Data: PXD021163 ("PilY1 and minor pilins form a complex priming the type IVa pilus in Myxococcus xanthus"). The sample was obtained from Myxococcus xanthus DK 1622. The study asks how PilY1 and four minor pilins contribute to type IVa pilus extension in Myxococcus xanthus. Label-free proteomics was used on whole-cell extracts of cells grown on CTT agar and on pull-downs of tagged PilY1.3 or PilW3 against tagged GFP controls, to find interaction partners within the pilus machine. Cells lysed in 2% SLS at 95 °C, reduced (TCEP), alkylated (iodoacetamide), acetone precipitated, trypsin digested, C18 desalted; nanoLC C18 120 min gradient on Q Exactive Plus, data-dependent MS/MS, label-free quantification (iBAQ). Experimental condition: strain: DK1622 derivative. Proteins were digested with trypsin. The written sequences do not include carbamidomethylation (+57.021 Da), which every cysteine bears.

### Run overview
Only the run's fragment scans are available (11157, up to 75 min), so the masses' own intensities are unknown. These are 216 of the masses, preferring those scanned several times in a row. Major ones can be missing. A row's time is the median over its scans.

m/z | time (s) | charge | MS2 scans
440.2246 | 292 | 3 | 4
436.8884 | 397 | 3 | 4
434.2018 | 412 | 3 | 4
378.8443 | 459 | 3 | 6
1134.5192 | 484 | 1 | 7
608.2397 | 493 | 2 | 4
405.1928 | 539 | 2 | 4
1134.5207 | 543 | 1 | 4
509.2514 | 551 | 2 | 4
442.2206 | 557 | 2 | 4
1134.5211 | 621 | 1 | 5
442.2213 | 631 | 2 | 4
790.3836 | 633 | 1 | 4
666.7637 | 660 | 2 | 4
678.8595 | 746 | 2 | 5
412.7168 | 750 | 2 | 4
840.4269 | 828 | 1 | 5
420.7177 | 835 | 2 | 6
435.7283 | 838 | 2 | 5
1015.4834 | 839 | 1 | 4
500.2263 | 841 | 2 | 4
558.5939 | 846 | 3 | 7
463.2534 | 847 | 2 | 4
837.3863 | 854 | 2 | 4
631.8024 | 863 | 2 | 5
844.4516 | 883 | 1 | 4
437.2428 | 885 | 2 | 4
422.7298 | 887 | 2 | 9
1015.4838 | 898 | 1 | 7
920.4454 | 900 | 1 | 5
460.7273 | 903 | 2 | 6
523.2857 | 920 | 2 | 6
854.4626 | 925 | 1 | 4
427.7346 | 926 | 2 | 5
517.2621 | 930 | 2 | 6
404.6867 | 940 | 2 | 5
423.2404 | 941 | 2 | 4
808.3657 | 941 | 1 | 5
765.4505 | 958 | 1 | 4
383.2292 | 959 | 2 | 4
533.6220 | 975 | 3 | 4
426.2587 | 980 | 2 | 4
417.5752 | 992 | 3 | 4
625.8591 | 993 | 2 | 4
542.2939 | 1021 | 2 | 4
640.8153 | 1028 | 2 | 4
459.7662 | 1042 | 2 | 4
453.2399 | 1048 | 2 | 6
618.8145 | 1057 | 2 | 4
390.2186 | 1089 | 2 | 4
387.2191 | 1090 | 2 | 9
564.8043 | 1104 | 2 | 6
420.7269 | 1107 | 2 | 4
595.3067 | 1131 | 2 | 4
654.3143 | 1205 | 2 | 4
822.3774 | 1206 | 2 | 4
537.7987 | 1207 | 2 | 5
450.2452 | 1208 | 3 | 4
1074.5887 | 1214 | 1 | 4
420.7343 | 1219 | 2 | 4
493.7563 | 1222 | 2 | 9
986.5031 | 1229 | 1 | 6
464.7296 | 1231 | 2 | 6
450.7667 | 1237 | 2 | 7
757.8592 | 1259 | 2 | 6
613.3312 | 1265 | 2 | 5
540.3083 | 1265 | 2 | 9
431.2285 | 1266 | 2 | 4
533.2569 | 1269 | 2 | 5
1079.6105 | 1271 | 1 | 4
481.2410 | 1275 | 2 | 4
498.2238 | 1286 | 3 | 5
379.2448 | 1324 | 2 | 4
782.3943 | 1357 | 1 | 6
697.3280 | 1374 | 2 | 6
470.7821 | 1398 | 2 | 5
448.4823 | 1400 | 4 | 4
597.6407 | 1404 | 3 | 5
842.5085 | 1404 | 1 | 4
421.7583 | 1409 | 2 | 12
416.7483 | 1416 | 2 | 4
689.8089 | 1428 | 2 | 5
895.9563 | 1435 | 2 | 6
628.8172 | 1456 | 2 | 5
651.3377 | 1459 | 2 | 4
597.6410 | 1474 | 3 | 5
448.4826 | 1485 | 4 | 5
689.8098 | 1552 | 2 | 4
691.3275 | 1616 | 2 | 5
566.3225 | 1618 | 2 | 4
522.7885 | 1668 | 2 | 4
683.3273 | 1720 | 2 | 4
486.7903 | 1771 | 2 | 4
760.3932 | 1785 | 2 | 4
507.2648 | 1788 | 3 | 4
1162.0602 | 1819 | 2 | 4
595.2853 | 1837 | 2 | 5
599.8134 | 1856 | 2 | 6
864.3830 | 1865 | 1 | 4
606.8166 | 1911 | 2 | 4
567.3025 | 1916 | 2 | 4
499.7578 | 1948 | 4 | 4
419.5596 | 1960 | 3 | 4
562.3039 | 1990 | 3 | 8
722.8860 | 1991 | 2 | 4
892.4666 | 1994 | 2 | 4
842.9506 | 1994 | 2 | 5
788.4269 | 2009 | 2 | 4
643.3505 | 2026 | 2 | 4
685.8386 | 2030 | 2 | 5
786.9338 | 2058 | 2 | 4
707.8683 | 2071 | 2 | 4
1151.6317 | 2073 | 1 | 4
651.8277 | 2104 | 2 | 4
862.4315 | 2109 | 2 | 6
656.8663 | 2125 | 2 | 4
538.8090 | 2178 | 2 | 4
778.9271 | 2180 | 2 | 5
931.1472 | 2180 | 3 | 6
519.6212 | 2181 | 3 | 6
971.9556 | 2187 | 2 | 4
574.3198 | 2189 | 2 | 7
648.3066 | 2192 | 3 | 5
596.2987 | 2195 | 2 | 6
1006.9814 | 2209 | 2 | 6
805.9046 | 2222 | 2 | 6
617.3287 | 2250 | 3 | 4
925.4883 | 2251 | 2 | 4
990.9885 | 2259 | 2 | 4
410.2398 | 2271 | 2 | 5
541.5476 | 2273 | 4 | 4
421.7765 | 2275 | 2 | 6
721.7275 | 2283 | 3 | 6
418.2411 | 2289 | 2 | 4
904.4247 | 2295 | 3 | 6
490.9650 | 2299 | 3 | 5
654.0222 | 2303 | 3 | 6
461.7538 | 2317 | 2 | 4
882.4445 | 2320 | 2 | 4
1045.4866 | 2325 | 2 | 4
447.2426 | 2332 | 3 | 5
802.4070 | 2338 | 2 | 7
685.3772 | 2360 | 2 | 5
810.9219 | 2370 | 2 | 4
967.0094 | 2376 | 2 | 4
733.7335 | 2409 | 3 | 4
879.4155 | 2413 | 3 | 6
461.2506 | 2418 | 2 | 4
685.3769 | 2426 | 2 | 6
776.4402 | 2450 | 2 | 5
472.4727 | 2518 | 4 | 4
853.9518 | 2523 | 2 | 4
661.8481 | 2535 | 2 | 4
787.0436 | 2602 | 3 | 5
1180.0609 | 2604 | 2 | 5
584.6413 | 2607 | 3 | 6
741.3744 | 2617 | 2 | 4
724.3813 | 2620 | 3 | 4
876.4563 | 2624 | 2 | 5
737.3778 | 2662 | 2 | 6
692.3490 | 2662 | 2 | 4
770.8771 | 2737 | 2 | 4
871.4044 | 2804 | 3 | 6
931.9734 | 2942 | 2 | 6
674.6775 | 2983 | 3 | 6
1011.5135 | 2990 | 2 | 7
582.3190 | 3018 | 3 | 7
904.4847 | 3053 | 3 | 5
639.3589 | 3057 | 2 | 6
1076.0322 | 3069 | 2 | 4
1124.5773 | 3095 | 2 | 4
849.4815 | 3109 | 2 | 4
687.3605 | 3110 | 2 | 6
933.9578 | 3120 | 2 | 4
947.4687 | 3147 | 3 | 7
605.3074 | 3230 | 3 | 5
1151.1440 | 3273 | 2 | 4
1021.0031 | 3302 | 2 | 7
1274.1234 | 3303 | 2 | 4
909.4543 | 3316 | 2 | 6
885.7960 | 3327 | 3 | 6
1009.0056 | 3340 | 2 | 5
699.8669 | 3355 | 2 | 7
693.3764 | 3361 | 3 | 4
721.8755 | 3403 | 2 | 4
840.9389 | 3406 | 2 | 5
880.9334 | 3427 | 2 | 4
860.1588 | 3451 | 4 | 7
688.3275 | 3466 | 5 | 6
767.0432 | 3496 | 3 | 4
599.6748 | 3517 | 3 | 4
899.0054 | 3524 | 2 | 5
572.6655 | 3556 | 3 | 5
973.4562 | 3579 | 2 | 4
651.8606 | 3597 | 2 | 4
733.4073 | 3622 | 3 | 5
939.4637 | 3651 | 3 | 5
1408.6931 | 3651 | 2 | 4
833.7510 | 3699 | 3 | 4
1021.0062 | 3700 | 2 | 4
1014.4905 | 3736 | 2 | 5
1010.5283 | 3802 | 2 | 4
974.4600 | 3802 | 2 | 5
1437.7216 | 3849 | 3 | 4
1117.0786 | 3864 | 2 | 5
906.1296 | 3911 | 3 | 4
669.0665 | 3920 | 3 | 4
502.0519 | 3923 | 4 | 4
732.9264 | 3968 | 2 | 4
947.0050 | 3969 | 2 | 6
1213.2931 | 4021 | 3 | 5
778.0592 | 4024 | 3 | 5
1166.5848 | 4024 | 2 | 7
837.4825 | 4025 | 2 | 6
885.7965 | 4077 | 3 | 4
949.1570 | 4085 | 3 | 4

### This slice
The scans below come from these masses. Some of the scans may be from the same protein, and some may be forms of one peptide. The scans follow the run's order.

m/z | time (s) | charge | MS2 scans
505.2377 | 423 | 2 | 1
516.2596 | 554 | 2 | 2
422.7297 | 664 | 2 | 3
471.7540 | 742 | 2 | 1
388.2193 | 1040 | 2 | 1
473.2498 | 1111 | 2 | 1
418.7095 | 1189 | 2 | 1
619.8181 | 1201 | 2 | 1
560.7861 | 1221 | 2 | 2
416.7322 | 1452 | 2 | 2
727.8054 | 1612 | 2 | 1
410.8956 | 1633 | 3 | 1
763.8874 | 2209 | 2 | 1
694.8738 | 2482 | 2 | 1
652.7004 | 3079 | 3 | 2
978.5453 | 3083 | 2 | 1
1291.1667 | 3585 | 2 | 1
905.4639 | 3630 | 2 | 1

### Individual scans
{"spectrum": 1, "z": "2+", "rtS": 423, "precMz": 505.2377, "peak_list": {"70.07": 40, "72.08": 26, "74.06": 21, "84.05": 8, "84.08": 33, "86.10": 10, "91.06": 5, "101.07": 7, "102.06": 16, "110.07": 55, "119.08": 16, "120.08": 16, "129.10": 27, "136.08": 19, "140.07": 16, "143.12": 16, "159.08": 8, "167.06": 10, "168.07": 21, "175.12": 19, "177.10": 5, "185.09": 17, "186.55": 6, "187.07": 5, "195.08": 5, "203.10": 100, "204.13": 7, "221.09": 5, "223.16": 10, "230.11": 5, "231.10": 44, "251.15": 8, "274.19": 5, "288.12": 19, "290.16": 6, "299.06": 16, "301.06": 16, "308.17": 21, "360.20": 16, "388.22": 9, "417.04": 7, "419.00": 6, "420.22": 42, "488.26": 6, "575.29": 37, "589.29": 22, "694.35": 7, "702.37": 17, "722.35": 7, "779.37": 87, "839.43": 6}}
Shortlist:
1. TEGFSQGQR - 0.99
Fragment ions: 203.10 is a2, 779.37 is y7, 231.10 is b2, 575.29 is y5, 74.06 is a1, 288.12 is b3, 175.12 is y1, 102.06 is E immonium, 120.08 is F immonium, 360.20 is y3, 84.05 is E-H2O immonium, 722.35 is y6, 101.07 is Q immonium, 488.26 is y4

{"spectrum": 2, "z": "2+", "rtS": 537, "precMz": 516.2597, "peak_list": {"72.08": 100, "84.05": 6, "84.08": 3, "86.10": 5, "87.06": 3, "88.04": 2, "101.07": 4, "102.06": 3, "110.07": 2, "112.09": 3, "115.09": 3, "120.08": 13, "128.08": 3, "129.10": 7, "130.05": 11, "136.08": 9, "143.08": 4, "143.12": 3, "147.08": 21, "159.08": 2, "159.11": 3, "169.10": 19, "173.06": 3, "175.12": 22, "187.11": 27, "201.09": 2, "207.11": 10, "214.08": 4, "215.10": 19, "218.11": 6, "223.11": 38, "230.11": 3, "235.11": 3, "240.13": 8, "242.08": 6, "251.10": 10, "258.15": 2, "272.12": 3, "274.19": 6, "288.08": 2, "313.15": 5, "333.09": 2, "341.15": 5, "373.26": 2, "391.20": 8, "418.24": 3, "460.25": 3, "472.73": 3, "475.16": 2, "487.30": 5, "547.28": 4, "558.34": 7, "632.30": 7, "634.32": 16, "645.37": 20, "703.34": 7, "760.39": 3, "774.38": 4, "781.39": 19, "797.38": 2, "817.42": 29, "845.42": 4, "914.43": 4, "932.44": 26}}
Shortlist:
1. VDGDSANVVR - 0.99
Fragment ions: 72.08 is V immonium, 817.42 is y8, 187.11 is a2, 932.44 is y9, 175.12 is y1, 645.37 is y6, 215.10 is b2, 558.34 is y5, 274.19 is y2, 487.30 is y4, 914.43 is y9-H2O, 173.06 is int. DG, 760.39 is y7, 112.09 is R-NH3 immonium, 87.06 is N immonium, 272.12 is b3, 159.08 is int. SA, 373.26 is y3, 88.04 is D immonium, 288.08 is int. DGD

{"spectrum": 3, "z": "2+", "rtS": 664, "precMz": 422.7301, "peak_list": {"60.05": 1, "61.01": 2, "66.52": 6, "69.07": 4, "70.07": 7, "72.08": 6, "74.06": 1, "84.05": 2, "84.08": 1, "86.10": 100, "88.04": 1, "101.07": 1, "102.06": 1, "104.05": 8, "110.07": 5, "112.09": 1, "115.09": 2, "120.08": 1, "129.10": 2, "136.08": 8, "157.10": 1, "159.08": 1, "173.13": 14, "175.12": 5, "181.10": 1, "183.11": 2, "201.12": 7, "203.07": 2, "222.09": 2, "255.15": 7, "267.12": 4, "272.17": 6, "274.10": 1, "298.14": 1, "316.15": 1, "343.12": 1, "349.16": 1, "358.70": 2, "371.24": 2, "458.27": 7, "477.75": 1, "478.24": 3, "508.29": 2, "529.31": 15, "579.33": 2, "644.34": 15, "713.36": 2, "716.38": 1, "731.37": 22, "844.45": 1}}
Shortlist:
1. ISDASVPR - 0.95
Fragment ions: 86.10 is L/I immonium, 731.37 is y7, 644.34 is y6, 529.31 is y5, 173.13 is a2, 201.12 is b2, 70.07 is P immonium, 255.15 is y2-NH3, 458.27 is y4, 272.17 is y2, 72.08 is V immonium, 175.12 is y1, 371.24 is y3, 183.11 is b2-H2O, 713.36 is y7-H2O, 203.07 is int. SD, 274.10 is int. SDA, 316.15 is b3, 159.08 is int. AS, 844.45 is precursor, 298.14 is b3-H2O, 112.09 is R-NH3 immonium, 88.04 is D immonium, 60.05 is S immonium

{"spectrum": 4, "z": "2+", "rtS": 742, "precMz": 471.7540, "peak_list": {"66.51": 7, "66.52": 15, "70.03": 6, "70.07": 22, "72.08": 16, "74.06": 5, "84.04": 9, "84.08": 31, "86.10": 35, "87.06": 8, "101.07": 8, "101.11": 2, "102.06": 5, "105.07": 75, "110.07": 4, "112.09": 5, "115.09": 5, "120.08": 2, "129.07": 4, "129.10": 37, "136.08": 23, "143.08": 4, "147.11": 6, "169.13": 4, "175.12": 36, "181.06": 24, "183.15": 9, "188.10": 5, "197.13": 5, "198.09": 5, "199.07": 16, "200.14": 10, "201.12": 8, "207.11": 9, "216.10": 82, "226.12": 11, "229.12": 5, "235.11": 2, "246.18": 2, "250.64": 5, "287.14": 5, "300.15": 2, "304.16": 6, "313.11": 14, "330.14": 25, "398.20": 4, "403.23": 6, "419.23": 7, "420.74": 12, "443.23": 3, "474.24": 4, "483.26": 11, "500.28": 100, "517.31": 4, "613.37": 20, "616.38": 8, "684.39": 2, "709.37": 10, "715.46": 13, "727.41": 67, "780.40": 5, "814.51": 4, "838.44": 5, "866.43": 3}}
Shortlist:
1. SQNLPVER - 0.99
Fragment ions: 500.28 is y4, 216.10 is b2, 727.41 is y6, 175.12 is y1, 86.10 is L/I immonium, 330.14 is b3, 70.07 is P immonium, 613.37 is y5, 72.08 is V immonium, 199.07 is b2-NH3, 313.11 is b3-NH3, 483.26 is y4-NH3, 84.04 is E-H2O immonium, 87.06 is N immonium, 101.07 is Q immonium, 201.12 is int. VE-CO, 419.23 is y7-H2O++, 403.23 is y3, 304.16 is y2, 188.10 is a2, 102.06 is E immonium, 197.13 is int. PV, 198.09 is b2-H2O, 229.12 is int. VE, 250.64 is y4++, 112.09 is R-NH3 immonium, 838.44 is y7-NH3, 287.14 is y2-NH3, 169.13 is int. PV-CO, 443.23 is b4

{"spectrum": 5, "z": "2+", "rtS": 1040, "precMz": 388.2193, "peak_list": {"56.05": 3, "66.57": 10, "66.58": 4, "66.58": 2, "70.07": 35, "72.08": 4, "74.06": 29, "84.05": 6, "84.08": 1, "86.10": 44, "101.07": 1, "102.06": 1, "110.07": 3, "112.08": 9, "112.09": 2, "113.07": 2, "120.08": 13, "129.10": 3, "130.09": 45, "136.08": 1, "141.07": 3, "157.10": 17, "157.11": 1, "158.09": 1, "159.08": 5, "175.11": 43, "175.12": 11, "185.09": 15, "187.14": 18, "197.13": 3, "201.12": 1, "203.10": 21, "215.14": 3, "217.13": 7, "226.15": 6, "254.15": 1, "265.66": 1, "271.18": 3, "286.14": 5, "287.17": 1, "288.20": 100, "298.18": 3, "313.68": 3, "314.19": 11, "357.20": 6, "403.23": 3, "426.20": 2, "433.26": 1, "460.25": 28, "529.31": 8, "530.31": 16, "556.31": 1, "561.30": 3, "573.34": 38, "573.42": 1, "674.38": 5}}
Shortlist:
1. TTLGDIR - 0.99
Fragment ions: 288.20 is y2, 86.10 is L/I immonium, 175.11 is a2, 573.34 is y5, 74.06 is a1, 460.25 is y4, 203.10 is b2, 187.14 is int. TL-CO, 185.09 is b2-H2O, 175.12 is y1, 674.38 is y6, 286.14 is int. LGD, 271.18 is y2-NH3, 298.18 is b3-H2O, 215.14 is int. TL, 197.13 is int. TL-H2O, 403.23 is y3, 112.09 is R-NH3 immonium, 556.31 is y5-NH3, 287.17 is y5++, 158.09 is y1-NH3, 157.11 is y1-H2O

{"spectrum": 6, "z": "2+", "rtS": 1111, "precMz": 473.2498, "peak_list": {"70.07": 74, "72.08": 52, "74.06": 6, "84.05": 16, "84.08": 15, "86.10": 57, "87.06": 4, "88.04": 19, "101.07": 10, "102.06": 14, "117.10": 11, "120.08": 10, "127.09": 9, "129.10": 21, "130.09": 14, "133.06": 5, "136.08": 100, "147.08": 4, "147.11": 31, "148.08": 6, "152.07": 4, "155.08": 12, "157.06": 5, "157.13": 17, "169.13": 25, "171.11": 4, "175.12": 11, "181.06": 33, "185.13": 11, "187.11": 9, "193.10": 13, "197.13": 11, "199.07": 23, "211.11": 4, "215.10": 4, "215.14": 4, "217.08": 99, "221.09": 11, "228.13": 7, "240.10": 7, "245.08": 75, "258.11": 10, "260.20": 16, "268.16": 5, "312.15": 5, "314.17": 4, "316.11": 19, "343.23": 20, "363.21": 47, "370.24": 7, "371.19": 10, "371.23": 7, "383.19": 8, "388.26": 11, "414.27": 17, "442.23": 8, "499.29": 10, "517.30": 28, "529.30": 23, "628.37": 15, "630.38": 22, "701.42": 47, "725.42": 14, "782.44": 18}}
Shortlist:
1. DEAIEQLK - 0.99
Fragment ions: 217.08 is a2, 245.08 is b2, 86.10 is L/I immonium, 701.42 is y6, 147.11 is y1, 517.30 is y4, 630.38 is y5, 129.10 is y1-H2O, 88.04 is a1, 316.11 is b3, 84.05 is E-H2O immonium, 260.20 is y2, 84.08 is K-NH3 immonium, 130.09 is y1-NH3, 102.06 is E immonium, 388.26 is y3, 499.29 is y4-H2O, 371.19 is int. IEQ, 101.07 is Q immonium, 442.23 is int. AIEQ, 371.23 is y3-NH3, 370.24 is y3-H2O, 314.17 is int. EAI

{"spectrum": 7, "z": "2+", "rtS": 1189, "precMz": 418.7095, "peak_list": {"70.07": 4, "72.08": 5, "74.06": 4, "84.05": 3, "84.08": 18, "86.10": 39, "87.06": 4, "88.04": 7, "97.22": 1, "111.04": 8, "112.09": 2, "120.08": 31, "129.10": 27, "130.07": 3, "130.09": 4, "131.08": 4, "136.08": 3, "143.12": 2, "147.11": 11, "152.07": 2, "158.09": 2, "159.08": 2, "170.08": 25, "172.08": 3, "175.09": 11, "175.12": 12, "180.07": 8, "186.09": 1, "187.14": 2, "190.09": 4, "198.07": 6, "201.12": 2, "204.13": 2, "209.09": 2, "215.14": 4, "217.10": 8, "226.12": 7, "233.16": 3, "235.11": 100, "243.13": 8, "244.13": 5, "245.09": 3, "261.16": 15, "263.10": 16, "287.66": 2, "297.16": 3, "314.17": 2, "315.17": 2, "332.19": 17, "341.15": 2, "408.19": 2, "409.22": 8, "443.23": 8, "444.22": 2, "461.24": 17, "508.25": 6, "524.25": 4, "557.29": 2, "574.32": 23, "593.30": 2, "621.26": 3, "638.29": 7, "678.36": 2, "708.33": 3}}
Shortlist:
1. DFLEANK - 0.99
Fragment ions: 235.11 is a2, 86.10 is L/I immonium, 120.08 is F immonium, 129.10 is y1-H2O, 574.32 is y5, 84.08 is K-NH3 immonium, 461.24 is y4, 332.19 is y3, 263.10 is b2, 261.16 is y2, 147.11 is y1, 243.13 is int. LE, 443.23 is y4-H2O, 88.04 is a1, 244.13 is y2-NH3, 215.14 is int. LE-CO, 130.09 is y1-NH3, 87.06 is N immonium, 245.09 is b2-H2O, 84.05 is E-H2O immonium, 314.17 is int. LEA, 315.17 is y3-NH3, 158.09 is int. AN-CO, 287.66 is y5++, 557.29 is y5-NH3, 186.09 is int. AN

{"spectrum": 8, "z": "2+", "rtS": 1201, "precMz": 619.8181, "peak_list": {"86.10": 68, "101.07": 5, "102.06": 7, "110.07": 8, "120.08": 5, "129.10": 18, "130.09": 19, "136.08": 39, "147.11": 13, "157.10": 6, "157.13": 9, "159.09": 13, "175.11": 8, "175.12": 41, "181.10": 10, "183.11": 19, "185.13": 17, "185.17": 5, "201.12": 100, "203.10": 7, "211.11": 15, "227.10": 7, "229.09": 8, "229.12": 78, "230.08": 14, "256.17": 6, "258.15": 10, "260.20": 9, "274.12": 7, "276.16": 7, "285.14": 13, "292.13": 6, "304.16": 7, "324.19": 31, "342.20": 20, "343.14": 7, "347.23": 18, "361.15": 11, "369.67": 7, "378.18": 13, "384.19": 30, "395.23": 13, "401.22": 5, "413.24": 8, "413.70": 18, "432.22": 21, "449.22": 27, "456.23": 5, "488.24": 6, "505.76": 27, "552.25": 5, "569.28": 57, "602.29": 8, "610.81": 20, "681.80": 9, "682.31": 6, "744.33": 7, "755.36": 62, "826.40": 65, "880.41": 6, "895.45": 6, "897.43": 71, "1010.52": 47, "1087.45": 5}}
Shortlist:
1. EVLAAWHQER - 0.99
Fragment ions: 201.12 is a2, 229.12 is b2, 897.43 is y7, 86.10 is L/I immonium, 826.40 is y6, 755.36 is y5, 569.28 is y4, 1010.52 is y8, 175.12 is y1, 324.19 is b3-H2O, 449.22 is y7++, 505.76 is y8++, 432.22 is y3, 610.81 is precursor-H2O++, 342.20 is b3, 413.70 is y6++, 185.13 is int. LA, 211.11 is b2-H2O, 378.18 is y5++, 159.09 is W immonium, 395.23 is b4-H2O, 157.13 is int. LA-CO, 413.24 is b4, 110.07 is H immonium, 369.67 is y5-NH3++, 102.06 is a1, 304.16 is y2, 256.17 is int. LAA, 880.41 is y7-NH3, 101.07 is Q immonium, 552.25 is y4-NH3

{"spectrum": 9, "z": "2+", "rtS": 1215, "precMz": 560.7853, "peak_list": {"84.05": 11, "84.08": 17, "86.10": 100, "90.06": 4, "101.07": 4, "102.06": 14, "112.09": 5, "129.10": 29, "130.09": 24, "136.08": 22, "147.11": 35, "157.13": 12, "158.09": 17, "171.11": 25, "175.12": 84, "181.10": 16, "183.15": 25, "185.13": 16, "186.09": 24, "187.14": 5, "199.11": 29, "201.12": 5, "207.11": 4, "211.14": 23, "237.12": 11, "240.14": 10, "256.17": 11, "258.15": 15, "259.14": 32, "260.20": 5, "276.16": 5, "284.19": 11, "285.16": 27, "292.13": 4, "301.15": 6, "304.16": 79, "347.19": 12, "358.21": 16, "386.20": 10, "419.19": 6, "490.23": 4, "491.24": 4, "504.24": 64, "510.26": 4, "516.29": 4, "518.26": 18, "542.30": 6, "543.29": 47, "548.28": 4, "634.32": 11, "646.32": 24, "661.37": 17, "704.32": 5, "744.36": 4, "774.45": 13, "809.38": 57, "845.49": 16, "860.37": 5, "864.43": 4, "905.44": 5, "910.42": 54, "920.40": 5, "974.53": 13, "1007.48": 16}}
Shortlist:
1. LPTYQVDER - 0.99
Fragment ions: 86.10 is L/I immonium, 175.12 is y1, 304.16 is y2, 504.24 is y8++, 809.38 is y6, 910.42 is y7, 199.11 is int. PT, 171.11 is int. PT-CO, 183.15 is a2, 646.32 is y5, 211.14 is b2, 136.08 is Y immonium, 518.26 is y4, 158.09 is y1-NH3, 1007.48 is y8, 181.10 is int. PT-H2O, 102.06 is E immonium, 84.05 is E-H2O immonium, 419.19 is y3, 112.09 is R-NH3 immonium, 704.32 is int. PTYQVD, 490.23 is int. PTYQ, 292.13 is int. YQ, 101.07 is Q immonium

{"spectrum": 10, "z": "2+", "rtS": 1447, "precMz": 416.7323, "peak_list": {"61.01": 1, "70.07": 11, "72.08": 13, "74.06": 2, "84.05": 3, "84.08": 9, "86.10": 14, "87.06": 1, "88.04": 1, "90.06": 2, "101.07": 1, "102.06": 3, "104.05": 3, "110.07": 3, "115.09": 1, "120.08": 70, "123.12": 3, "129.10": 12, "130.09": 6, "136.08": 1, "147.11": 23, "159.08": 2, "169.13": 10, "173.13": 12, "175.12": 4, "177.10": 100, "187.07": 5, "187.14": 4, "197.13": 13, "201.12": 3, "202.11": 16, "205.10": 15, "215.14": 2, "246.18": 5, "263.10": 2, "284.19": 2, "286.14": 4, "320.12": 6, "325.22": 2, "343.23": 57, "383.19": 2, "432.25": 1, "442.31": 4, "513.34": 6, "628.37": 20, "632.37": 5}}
Shortlist:
1. GFDAVPVK - 0.99
Fragment ions: 177.10 is a2, 120.08 is F immonium, 343.23 is y3, 147.11 is y1, 628.37 is y6, 205.10 is b2, 72.08 is V immonium, 197.13 is int. VP, 129.10 is y1-H2O, 70.07 is P immonium, 169.13 is int. VP-CO, 84.08 is K-NH3 immonium, 513.34 is y5, 130.09 is y1-NH3, 320.12 is b3, 246.18 is y2, 187.07 is int. DA, 286.14 is int. DAV, 442.31 is y4, 263.10 is int. FD, 325.22 is y3-H2O, 383.19 is int. DAVP, 159.08 is int. DA-CO, 88.04 is D immonium

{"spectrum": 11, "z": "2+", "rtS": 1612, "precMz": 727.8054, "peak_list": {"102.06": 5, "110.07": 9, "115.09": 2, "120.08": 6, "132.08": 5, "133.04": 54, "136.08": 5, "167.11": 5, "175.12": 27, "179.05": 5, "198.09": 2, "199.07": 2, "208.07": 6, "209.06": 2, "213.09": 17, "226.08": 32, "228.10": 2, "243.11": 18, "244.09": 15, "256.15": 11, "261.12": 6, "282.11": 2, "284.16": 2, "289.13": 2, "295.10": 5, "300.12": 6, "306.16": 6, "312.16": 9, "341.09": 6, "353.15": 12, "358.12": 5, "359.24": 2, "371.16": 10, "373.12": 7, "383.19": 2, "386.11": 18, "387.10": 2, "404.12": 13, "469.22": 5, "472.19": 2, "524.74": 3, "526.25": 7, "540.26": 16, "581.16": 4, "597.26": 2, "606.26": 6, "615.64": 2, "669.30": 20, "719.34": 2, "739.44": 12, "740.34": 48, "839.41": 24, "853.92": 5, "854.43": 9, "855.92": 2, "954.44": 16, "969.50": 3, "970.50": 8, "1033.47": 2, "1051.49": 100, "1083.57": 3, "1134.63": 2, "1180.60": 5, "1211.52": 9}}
Shortlist:
1. ENCPDVAEAYMR - 0.99
Fragment ions: 1051.49 is y9, 133.04 is C(cam) immonium, 740.34 is y6, 226.08 is b2-H2O, 175.12 is y1, 839.41 is y7, 669.30 is y5, 386.11 is b3-H2O, 213.09 is int. PD, 954.44 is y8, 540.26 is y4, 244.09 is b2, 404.12 is b3, 1211.52 is y10, 312.16 is int. PDV, 526.25 is y9++, 373.12 is int. CPD, 606.26 is y10++, 306.16 is y2, 469.22 is y3, 136.08 is Y immonium, 102.06 is a1, 289.13 is y2-NH3, 472.19 is int. CPDV, 387.10 is b3-NH3, 383.19 is int. PDVA, 597.26 is y10-H2O++, 1033.47 is y9-H2O

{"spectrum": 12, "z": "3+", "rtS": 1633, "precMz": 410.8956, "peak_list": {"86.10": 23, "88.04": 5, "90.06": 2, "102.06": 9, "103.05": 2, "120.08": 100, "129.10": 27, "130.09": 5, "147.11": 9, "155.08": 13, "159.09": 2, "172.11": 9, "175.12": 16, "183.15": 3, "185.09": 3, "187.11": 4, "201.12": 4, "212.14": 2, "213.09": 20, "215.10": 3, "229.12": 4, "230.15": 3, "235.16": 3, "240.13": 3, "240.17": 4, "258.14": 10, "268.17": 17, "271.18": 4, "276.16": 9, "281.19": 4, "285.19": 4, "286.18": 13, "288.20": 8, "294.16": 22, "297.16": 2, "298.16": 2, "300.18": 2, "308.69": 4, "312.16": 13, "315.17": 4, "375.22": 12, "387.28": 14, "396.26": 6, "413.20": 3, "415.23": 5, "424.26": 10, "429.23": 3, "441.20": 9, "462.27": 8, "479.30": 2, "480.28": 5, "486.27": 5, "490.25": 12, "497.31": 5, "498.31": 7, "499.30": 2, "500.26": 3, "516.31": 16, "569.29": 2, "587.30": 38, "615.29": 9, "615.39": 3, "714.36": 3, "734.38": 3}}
Shortlist:
1. TKPGLFPDVEK - 0.99
Fragment ions: 120.08 is F immonium, 587.30 is y5, 129.10 is y1-H2O, 86.10 is L/I immonium, 294.16 is y5++, 213.09 is int. PD, 268.17 is int. PGL, 155.08 is int. PG, 312.16 is int. PDV, 490.25 is y4, 375.22 is y3, 258.14 is y2-H2O, 276.16 is y2, 102.06 is E immonium, 147.11 is y1, 441.20 is int. PDVE, 396.26 is int. KPGL, 88.04 is D immonium, 497.31 is b5, 415.23 is int. PGLF, 480.28 is b5-NH3, 130.09 is y1-NH3, 229.12 is int. VE, 201.12 is int. VE-CO, 187.11 is int. DV-CO, 230.15 is b2, 215.10 is int. DV, 185.09 is int. PD-CO, 734.38 is y6, 479.30 is b5-H2O, 569.29 is y5-H2O, 212.14 is b2-H2O
Probable second peptide in the scan: KWNADVEVIR/3 at m/z 410.56, with 175.12 is y1, 288.20 is y2, 429.23 is b3, 500.26 is b4, 516.31 is y4, 615.29 is b5, 615.39 is y5, 714.36 is b6

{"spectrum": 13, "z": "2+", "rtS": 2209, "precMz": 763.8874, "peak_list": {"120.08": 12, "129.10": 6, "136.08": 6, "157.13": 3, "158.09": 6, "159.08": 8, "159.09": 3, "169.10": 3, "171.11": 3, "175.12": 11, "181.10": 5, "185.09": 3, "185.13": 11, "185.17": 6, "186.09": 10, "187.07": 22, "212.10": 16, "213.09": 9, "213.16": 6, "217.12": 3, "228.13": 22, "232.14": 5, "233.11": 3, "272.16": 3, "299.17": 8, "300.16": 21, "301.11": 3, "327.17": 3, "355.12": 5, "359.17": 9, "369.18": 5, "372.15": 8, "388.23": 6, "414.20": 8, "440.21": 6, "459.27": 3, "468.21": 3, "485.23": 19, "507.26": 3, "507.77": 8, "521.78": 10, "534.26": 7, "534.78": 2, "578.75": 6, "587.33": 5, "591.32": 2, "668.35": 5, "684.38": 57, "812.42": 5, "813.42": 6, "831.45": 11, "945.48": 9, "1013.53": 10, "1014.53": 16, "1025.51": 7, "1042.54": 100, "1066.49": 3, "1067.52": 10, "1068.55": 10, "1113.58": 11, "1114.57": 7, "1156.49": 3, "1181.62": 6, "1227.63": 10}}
Shortlist:
1. DALNAPNFPGAAGVGR - 0.99
Fragment ions: 1042.54 is y11, 684.38 is y8, 228.13 is int. LN, 187.07 is b2, 300.16 is b3, 485.23 is b5, 212.10 is int. PN, 120.08 is F immonium, 1113.58 is y12, 831.45 is y9, 175.12 is y1, 185.13 is int. AL, 521.78 is y11++, 186.09 is int. NA, 1227.63 is y13, 359.17 is int. PNF, 414.20 is b4, 299.17 is int. ALN, 159.08 is a2, 1025.51 is y11-NH3, 158.09 is y1-NH3, 388.23 is y4, 587.33 is y7, 232.14 is y2, 459.27 is y5, 169.10 is int. AP, 157.13 is int. AL-CO, 272.16 is a3, 468.21 is b5-NH3

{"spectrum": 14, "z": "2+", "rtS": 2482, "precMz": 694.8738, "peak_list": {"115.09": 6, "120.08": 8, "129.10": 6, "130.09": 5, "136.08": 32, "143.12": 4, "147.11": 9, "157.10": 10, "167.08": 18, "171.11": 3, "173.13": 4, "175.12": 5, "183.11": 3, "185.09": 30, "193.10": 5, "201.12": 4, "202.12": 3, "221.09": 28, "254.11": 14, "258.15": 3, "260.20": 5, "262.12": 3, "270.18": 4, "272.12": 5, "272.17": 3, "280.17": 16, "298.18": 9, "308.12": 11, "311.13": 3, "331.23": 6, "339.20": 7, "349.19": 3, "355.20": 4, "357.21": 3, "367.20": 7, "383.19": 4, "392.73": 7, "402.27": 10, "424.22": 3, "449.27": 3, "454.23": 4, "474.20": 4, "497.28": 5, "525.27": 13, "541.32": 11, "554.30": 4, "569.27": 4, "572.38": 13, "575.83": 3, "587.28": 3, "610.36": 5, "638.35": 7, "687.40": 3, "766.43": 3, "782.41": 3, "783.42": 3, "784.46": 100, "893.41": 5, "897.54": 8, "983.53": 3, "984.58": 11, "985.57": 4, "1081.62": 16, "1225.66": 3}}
Shortlist:
1. YGSPSIPDGIAALK - 0.99
Fragment ions: 784.46 is y8, 136.08 is Y immonium, 185.09 is int. SP, 221.09 is b2, 167.08 is int. SP-H2O, 280.17 is int. PSI-H2O, 1081.62 is y11, 254.11 is int. SPS-H2O, 525.27 is int. PDGIAA, 572.38 is y6, 541.32 is y11++, 984.58 is y10, 308.12 is b3, 402.27 is y4, 157.10 is int. SP-CO, 298.18 is int. PSI, 147.11 is y1, 897.54 is y9, 392.73 is y8++, 129.10 is y1-H2O, 331.23 is y3, 130.09 is y1-NH3, 193.10 is a2, 272.12 is int. SPS, 260.20 is y2, 143.12 is int. GI-CO, 173.13 is int. SI-CO, 454.23 is int. PDGIA, 383.19 is int. IPDG, 474.20 is b5-H2O, 201.12 is int. SI, 575.83 is y12-H2O++, 687.40 is y7, 449.27 is y9++, 587.28 is b6-H2O, 183.11 is int. SI-H2O, 171.11 is int. GI

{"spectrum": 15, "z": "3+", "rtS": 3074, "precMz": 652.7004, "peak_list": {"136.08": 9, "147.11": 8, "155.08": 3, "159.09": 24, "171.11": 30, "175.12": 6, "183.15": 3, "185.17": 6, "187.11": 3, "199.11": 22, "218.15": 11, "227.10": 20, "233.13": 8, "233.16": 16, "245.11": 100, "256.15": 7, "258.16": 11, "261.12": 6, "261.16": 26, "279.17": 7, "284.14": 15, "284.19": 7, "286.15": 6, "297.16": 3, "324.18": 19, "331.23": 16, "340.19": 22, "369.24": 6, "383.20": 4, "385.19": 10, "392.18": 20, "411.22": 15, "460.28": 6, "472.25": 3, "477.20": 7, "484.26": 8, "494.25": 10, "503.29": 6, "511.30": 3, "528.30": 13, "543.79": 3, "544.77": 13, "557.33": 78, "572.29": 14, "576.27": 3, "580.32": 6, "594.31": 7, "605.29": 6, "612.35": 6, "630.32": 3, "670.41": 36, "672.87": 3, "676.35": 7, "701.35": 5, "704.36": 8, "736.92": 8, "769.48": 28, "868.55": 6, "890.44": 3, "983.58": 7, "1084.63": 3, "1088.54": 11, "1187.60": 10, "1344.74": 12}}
Shortlist:
1. TPWVKPYTDVVLPELAK - 0.99
Fragment ions: 557.33 is y5, 670.41 is y6, 171.11 is a2, 769.48 is y7, 159.09 is W immonium, 199.11 is b2, 340.19 is int. LPE, 227.10 is int. PE, 331.23 is y3, 411.22 is int. PELA, 284.14 is int. PW, 544.77 is b9++, 1344.74 is y12, 218.15 is y2, 258.16 is int. WV-CO, 1088.54 is b9, 385.19 is b3, 1187.60 is b10, 136.08 is Y immonium, 484.26 is b4, 147.11 is y1, 736.92 is y13++, 233.13 is int. PY-CO, 983.58 is y9, 594.31 is b10++, 279.17 is y5++, 477.20 is int. PYTD, 460.28 is y4, 286.15 is int. WV, 612.35 is b5, 868.55 is y8, 261.12 is int. PY, 1084.63 is y10, 576.27 is int. PYTDV, 672.87 is y12++, 511.30 is int. PWVK

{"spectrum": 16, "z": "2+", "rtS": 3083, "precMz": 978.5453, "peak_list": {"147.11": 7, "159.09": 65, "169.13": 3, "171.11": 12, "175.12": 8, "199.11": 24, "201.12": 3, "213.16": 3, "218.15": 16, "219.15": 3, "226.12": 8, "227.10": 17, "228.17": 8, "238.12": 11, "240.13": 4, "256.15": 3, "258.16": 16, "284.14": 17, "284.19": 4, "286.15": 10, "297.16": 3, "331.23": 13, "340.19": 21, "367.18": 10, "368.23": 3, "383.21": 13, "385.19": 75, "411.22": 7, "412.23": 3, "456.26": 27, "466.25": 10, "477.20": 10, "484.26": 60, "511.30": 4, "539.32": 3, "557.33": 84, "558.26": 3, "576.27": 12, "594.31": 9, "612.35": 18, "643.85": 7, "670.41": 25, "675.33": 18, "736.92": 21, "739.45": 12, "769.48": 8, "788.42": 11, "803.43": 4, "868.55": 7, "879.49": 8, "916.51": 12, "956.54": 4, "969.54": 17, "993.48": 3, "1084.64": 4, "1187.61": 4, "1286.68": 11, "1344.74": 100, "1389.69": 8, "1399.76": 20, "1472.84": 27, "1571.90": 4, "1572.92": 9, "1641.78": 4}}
Same neutral mass as scan 15, in a different charge state and at about the same time. Recurring here: scan 15's y3, y5, y6, y7, y8, y10, y12 and y13++.
Shortlist:
1. TPWVKPYTDVVLPELAK - 0.99
Fragment ions: 1344.74 is y12, 557.33 is y5, 385.19 is b3, 159.09 is W immonium, 484.26 is b4, 456.26 is a4, 1472.84 is y13, 670.41 is y6, 199.11 is b2, 340.19 is int. LPE, 736.92 is y13++, 1399.76 is b12, 612.35 is b5, 675.33 is int. PYTDVV, 284.14 is int. PW, 969.54 is precursor-H2O++, 227.10 is int. PE, 258.16 is int. WV-CO, 218.15 is y2, 383.21 is int. PWV, 331.23 is y3, 171.11 is a2, 576.27 is int. PYTDV, 1286.68 is b11, 286.15 is int. WV, 466.25 is b4-H2O, 477.20 is int. PYTD, 367.18 is b3-H2O, 594.31 is b10++, 228.17 is int. VK, 769.48 is y7, 879.49 is y15++, 411.22 is int. PELA, 643.85 is b11++, 868.55 is y8, 147.11 is y1, 1571.90 is y14, 1084.64 is y10, 1187.61 is b10, 511.30 is int. PWVK, 539.32 is y5-H2O, 201.12 is y2-NH3, 256.15 is int. PW-CO, 213.16 is int. VL

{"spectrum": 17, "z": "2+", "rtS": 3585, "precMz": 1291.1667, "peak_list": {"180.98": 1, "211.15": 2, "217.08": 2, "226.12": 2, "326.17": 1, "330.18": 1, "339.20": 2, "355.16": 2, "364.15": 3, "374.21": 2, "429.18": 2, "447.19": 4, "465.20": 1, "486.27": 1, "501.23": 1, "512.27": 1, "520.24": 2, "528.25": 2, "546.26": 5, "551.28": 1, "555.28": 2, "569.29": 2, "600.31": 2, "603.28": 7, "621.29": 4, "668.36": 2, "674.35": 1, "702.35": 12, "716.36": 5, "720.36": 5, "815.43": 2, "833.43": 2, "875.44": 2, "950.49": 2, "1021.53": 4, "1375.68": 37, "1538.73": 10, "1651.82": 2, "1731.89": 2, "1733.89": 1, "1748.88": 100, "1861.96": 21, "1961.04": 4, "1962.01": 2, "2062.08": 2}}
Shortlist:
1. GVSEFTVLPLYPQEAASSTASSLAR - 0.90
Fragment ions: 1748.88 is y17, 1375.68 is y14, 1861.96 is y18, 702.35 is b7-H2O, 1538.73 is y15, 603.28 is b6-H2O, 720.36 is b7, 1961.04 is y19, 621.29 is b6, 1021.53 is y11, 364.15 is int. SEF, 2062.08 is y20, 815.43 is b8-H2O, 1651.82 is y16, 520.24 is b5, 217.08 is int. SE, 226.12 is b3-H2O, 211.15 is int. LP, 355.16 is b4-H2O, 950.49 is y10, 374.21 is int. PLY, 465.20 is int. SEFT

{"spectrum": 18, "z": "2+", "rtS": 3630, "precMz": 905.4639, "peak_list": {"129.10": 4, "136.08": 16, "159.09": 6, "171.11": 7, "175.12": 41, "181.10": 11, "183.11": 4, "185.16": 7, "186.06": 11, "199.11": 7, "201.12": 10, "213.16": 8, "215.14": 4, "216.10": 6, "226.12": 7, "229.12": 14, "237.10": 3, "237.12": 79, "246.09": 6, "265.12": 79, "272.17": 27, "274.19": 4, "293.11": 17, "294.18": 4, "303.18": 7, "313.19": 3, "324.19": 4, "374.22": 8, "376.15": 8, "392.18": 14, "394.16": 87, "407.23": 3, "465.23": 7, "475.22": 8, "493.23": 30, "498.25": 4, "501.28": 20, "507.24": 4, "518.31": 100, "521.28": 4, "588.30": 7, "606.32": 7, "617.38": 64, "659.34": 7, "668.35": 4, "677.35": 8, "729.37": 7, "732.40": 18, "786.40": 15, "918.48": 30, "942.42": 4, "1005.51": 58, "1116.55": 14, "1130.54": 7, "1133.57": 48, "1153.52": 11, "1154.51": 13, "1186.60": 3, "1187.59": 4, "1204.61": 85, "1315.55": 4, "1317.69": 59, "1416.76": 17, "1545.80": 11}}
Shortlist:
1. TYEVLAQSWDVPFVR - 0.99
Fragment ions: 518.31 is y4, 394.16 is b3, 1204.61 is y10, 237.12 is a2, 265.12 is b2, 617.38 is y5, 1317.69 is y11, 1005.51 is y8, 1133.57 is y9, 175.12 is y1, 918.48 is y7, 493.23 is b4, 501.28 is y4-NH3, 732.40 is y6, 293.11 is int. YE, 1416.76 is y12, 136.08 is Y immonium, 229.12 is int. EV, 392.18 is int. YEV, 1116.55 is y9-NH3, 1545.80 is y13, 201.12 is int. EV-CO, 376.15 is b3-H2O, 677.35 is b6, 475.22 is b4-H2O, 213.16 is int. VL, 465.23 is a4, 659.34 is b6-H2O, 606.32 is b5, 185.16 is int. VL-CO, 588.30 is b5-H2O, 216.10 is int. QS, 159.09 is W immonium, 274.19 is y2, 1187.59 is y10-NH3, 313.19 is int. LAQ, 1186.60 is y10-H2O

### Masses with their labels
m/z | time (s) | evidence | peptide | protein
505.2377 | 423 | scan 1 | TEGFSQGQR | natA
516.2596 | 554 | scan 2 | VDGDSANVVR | Uncharacterized protein (Q1D4R7)
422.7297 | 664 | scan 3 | ISDASVPR | Hydrolase (Q1DD75)
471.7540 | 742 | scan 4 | SQNLPVER | Hydrolase (Q1DD75)
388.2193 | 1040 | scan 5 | TTLGDIR | OmpA domain protein (Q1DAK4)
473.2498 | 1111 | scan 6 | DEAIEQLK | TRAP transporter solute receptor, TAXI family (Q1DA28)
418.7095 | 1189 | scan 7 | DFLEANK | NAD dependent epimerase/dehydratase family (Q1DEX1)
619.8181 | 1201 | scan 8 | EVLAAWHQER | NAD dependent epimerase/dehydratase family (Q1DEX1)
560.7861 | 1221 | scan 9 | LPTYQVDER | Hydrolase (Q1DD75)
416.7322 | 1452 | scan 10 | GFDAVPVK | OmpA domain protein (Q1DAK4)
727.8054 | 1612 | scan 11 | ENCPDVAEAYMR | tgl
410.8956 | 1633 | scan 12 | TKPGLFPDVEK | NAD dependent epimerase/dehydratase family (Q1DEX1)
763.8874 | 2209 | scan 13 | DALNAPNFPGAAGVGR | OmpA domain protein (Q1DAK4)
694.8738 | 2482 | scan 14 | YGSPSIPDGIAALK | hemH
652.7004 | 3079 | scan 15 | TPWVKPYTDVVLPELAK | hemH
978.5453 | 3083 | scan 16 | TPWVKPYTDVVLPELAK | hemH
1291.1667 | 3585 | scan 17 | GVSEFTVLPLYPQEAASSTASSLAR | hemH
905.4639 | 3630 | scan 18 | TYEVLAQSWDVPFVR | hemH

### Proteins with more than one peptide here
- Scans 3, 4 and 9: 3 peptides of Hydrolase (MXAN_1138, Q1DD75). These scans cover residues 245-252, 292-299 and 325-333 of its 373 residues.
- Scans 5, 10 and 13: 3 peptides of OmpA domain protein (MXAN_2090, Q1DAK4). These scans cover residues 35-42 and 130-152 of its 639 residues.
- Scans 7, 8 and 12: 3 peptides of NAD dependent epimerase/dehydratase family (MXAN_0533, Q1DEX1). These scans cover residues 84-94, 278-284 and 376-385 of its 391 residues.
- Scans 14, 15, 16, 17 and 18: 4 peptides of Ferrochelatase (hemH, Q1DC34). These scans cover residues 105-118, 121-160 and 264-280 of its 364 residues.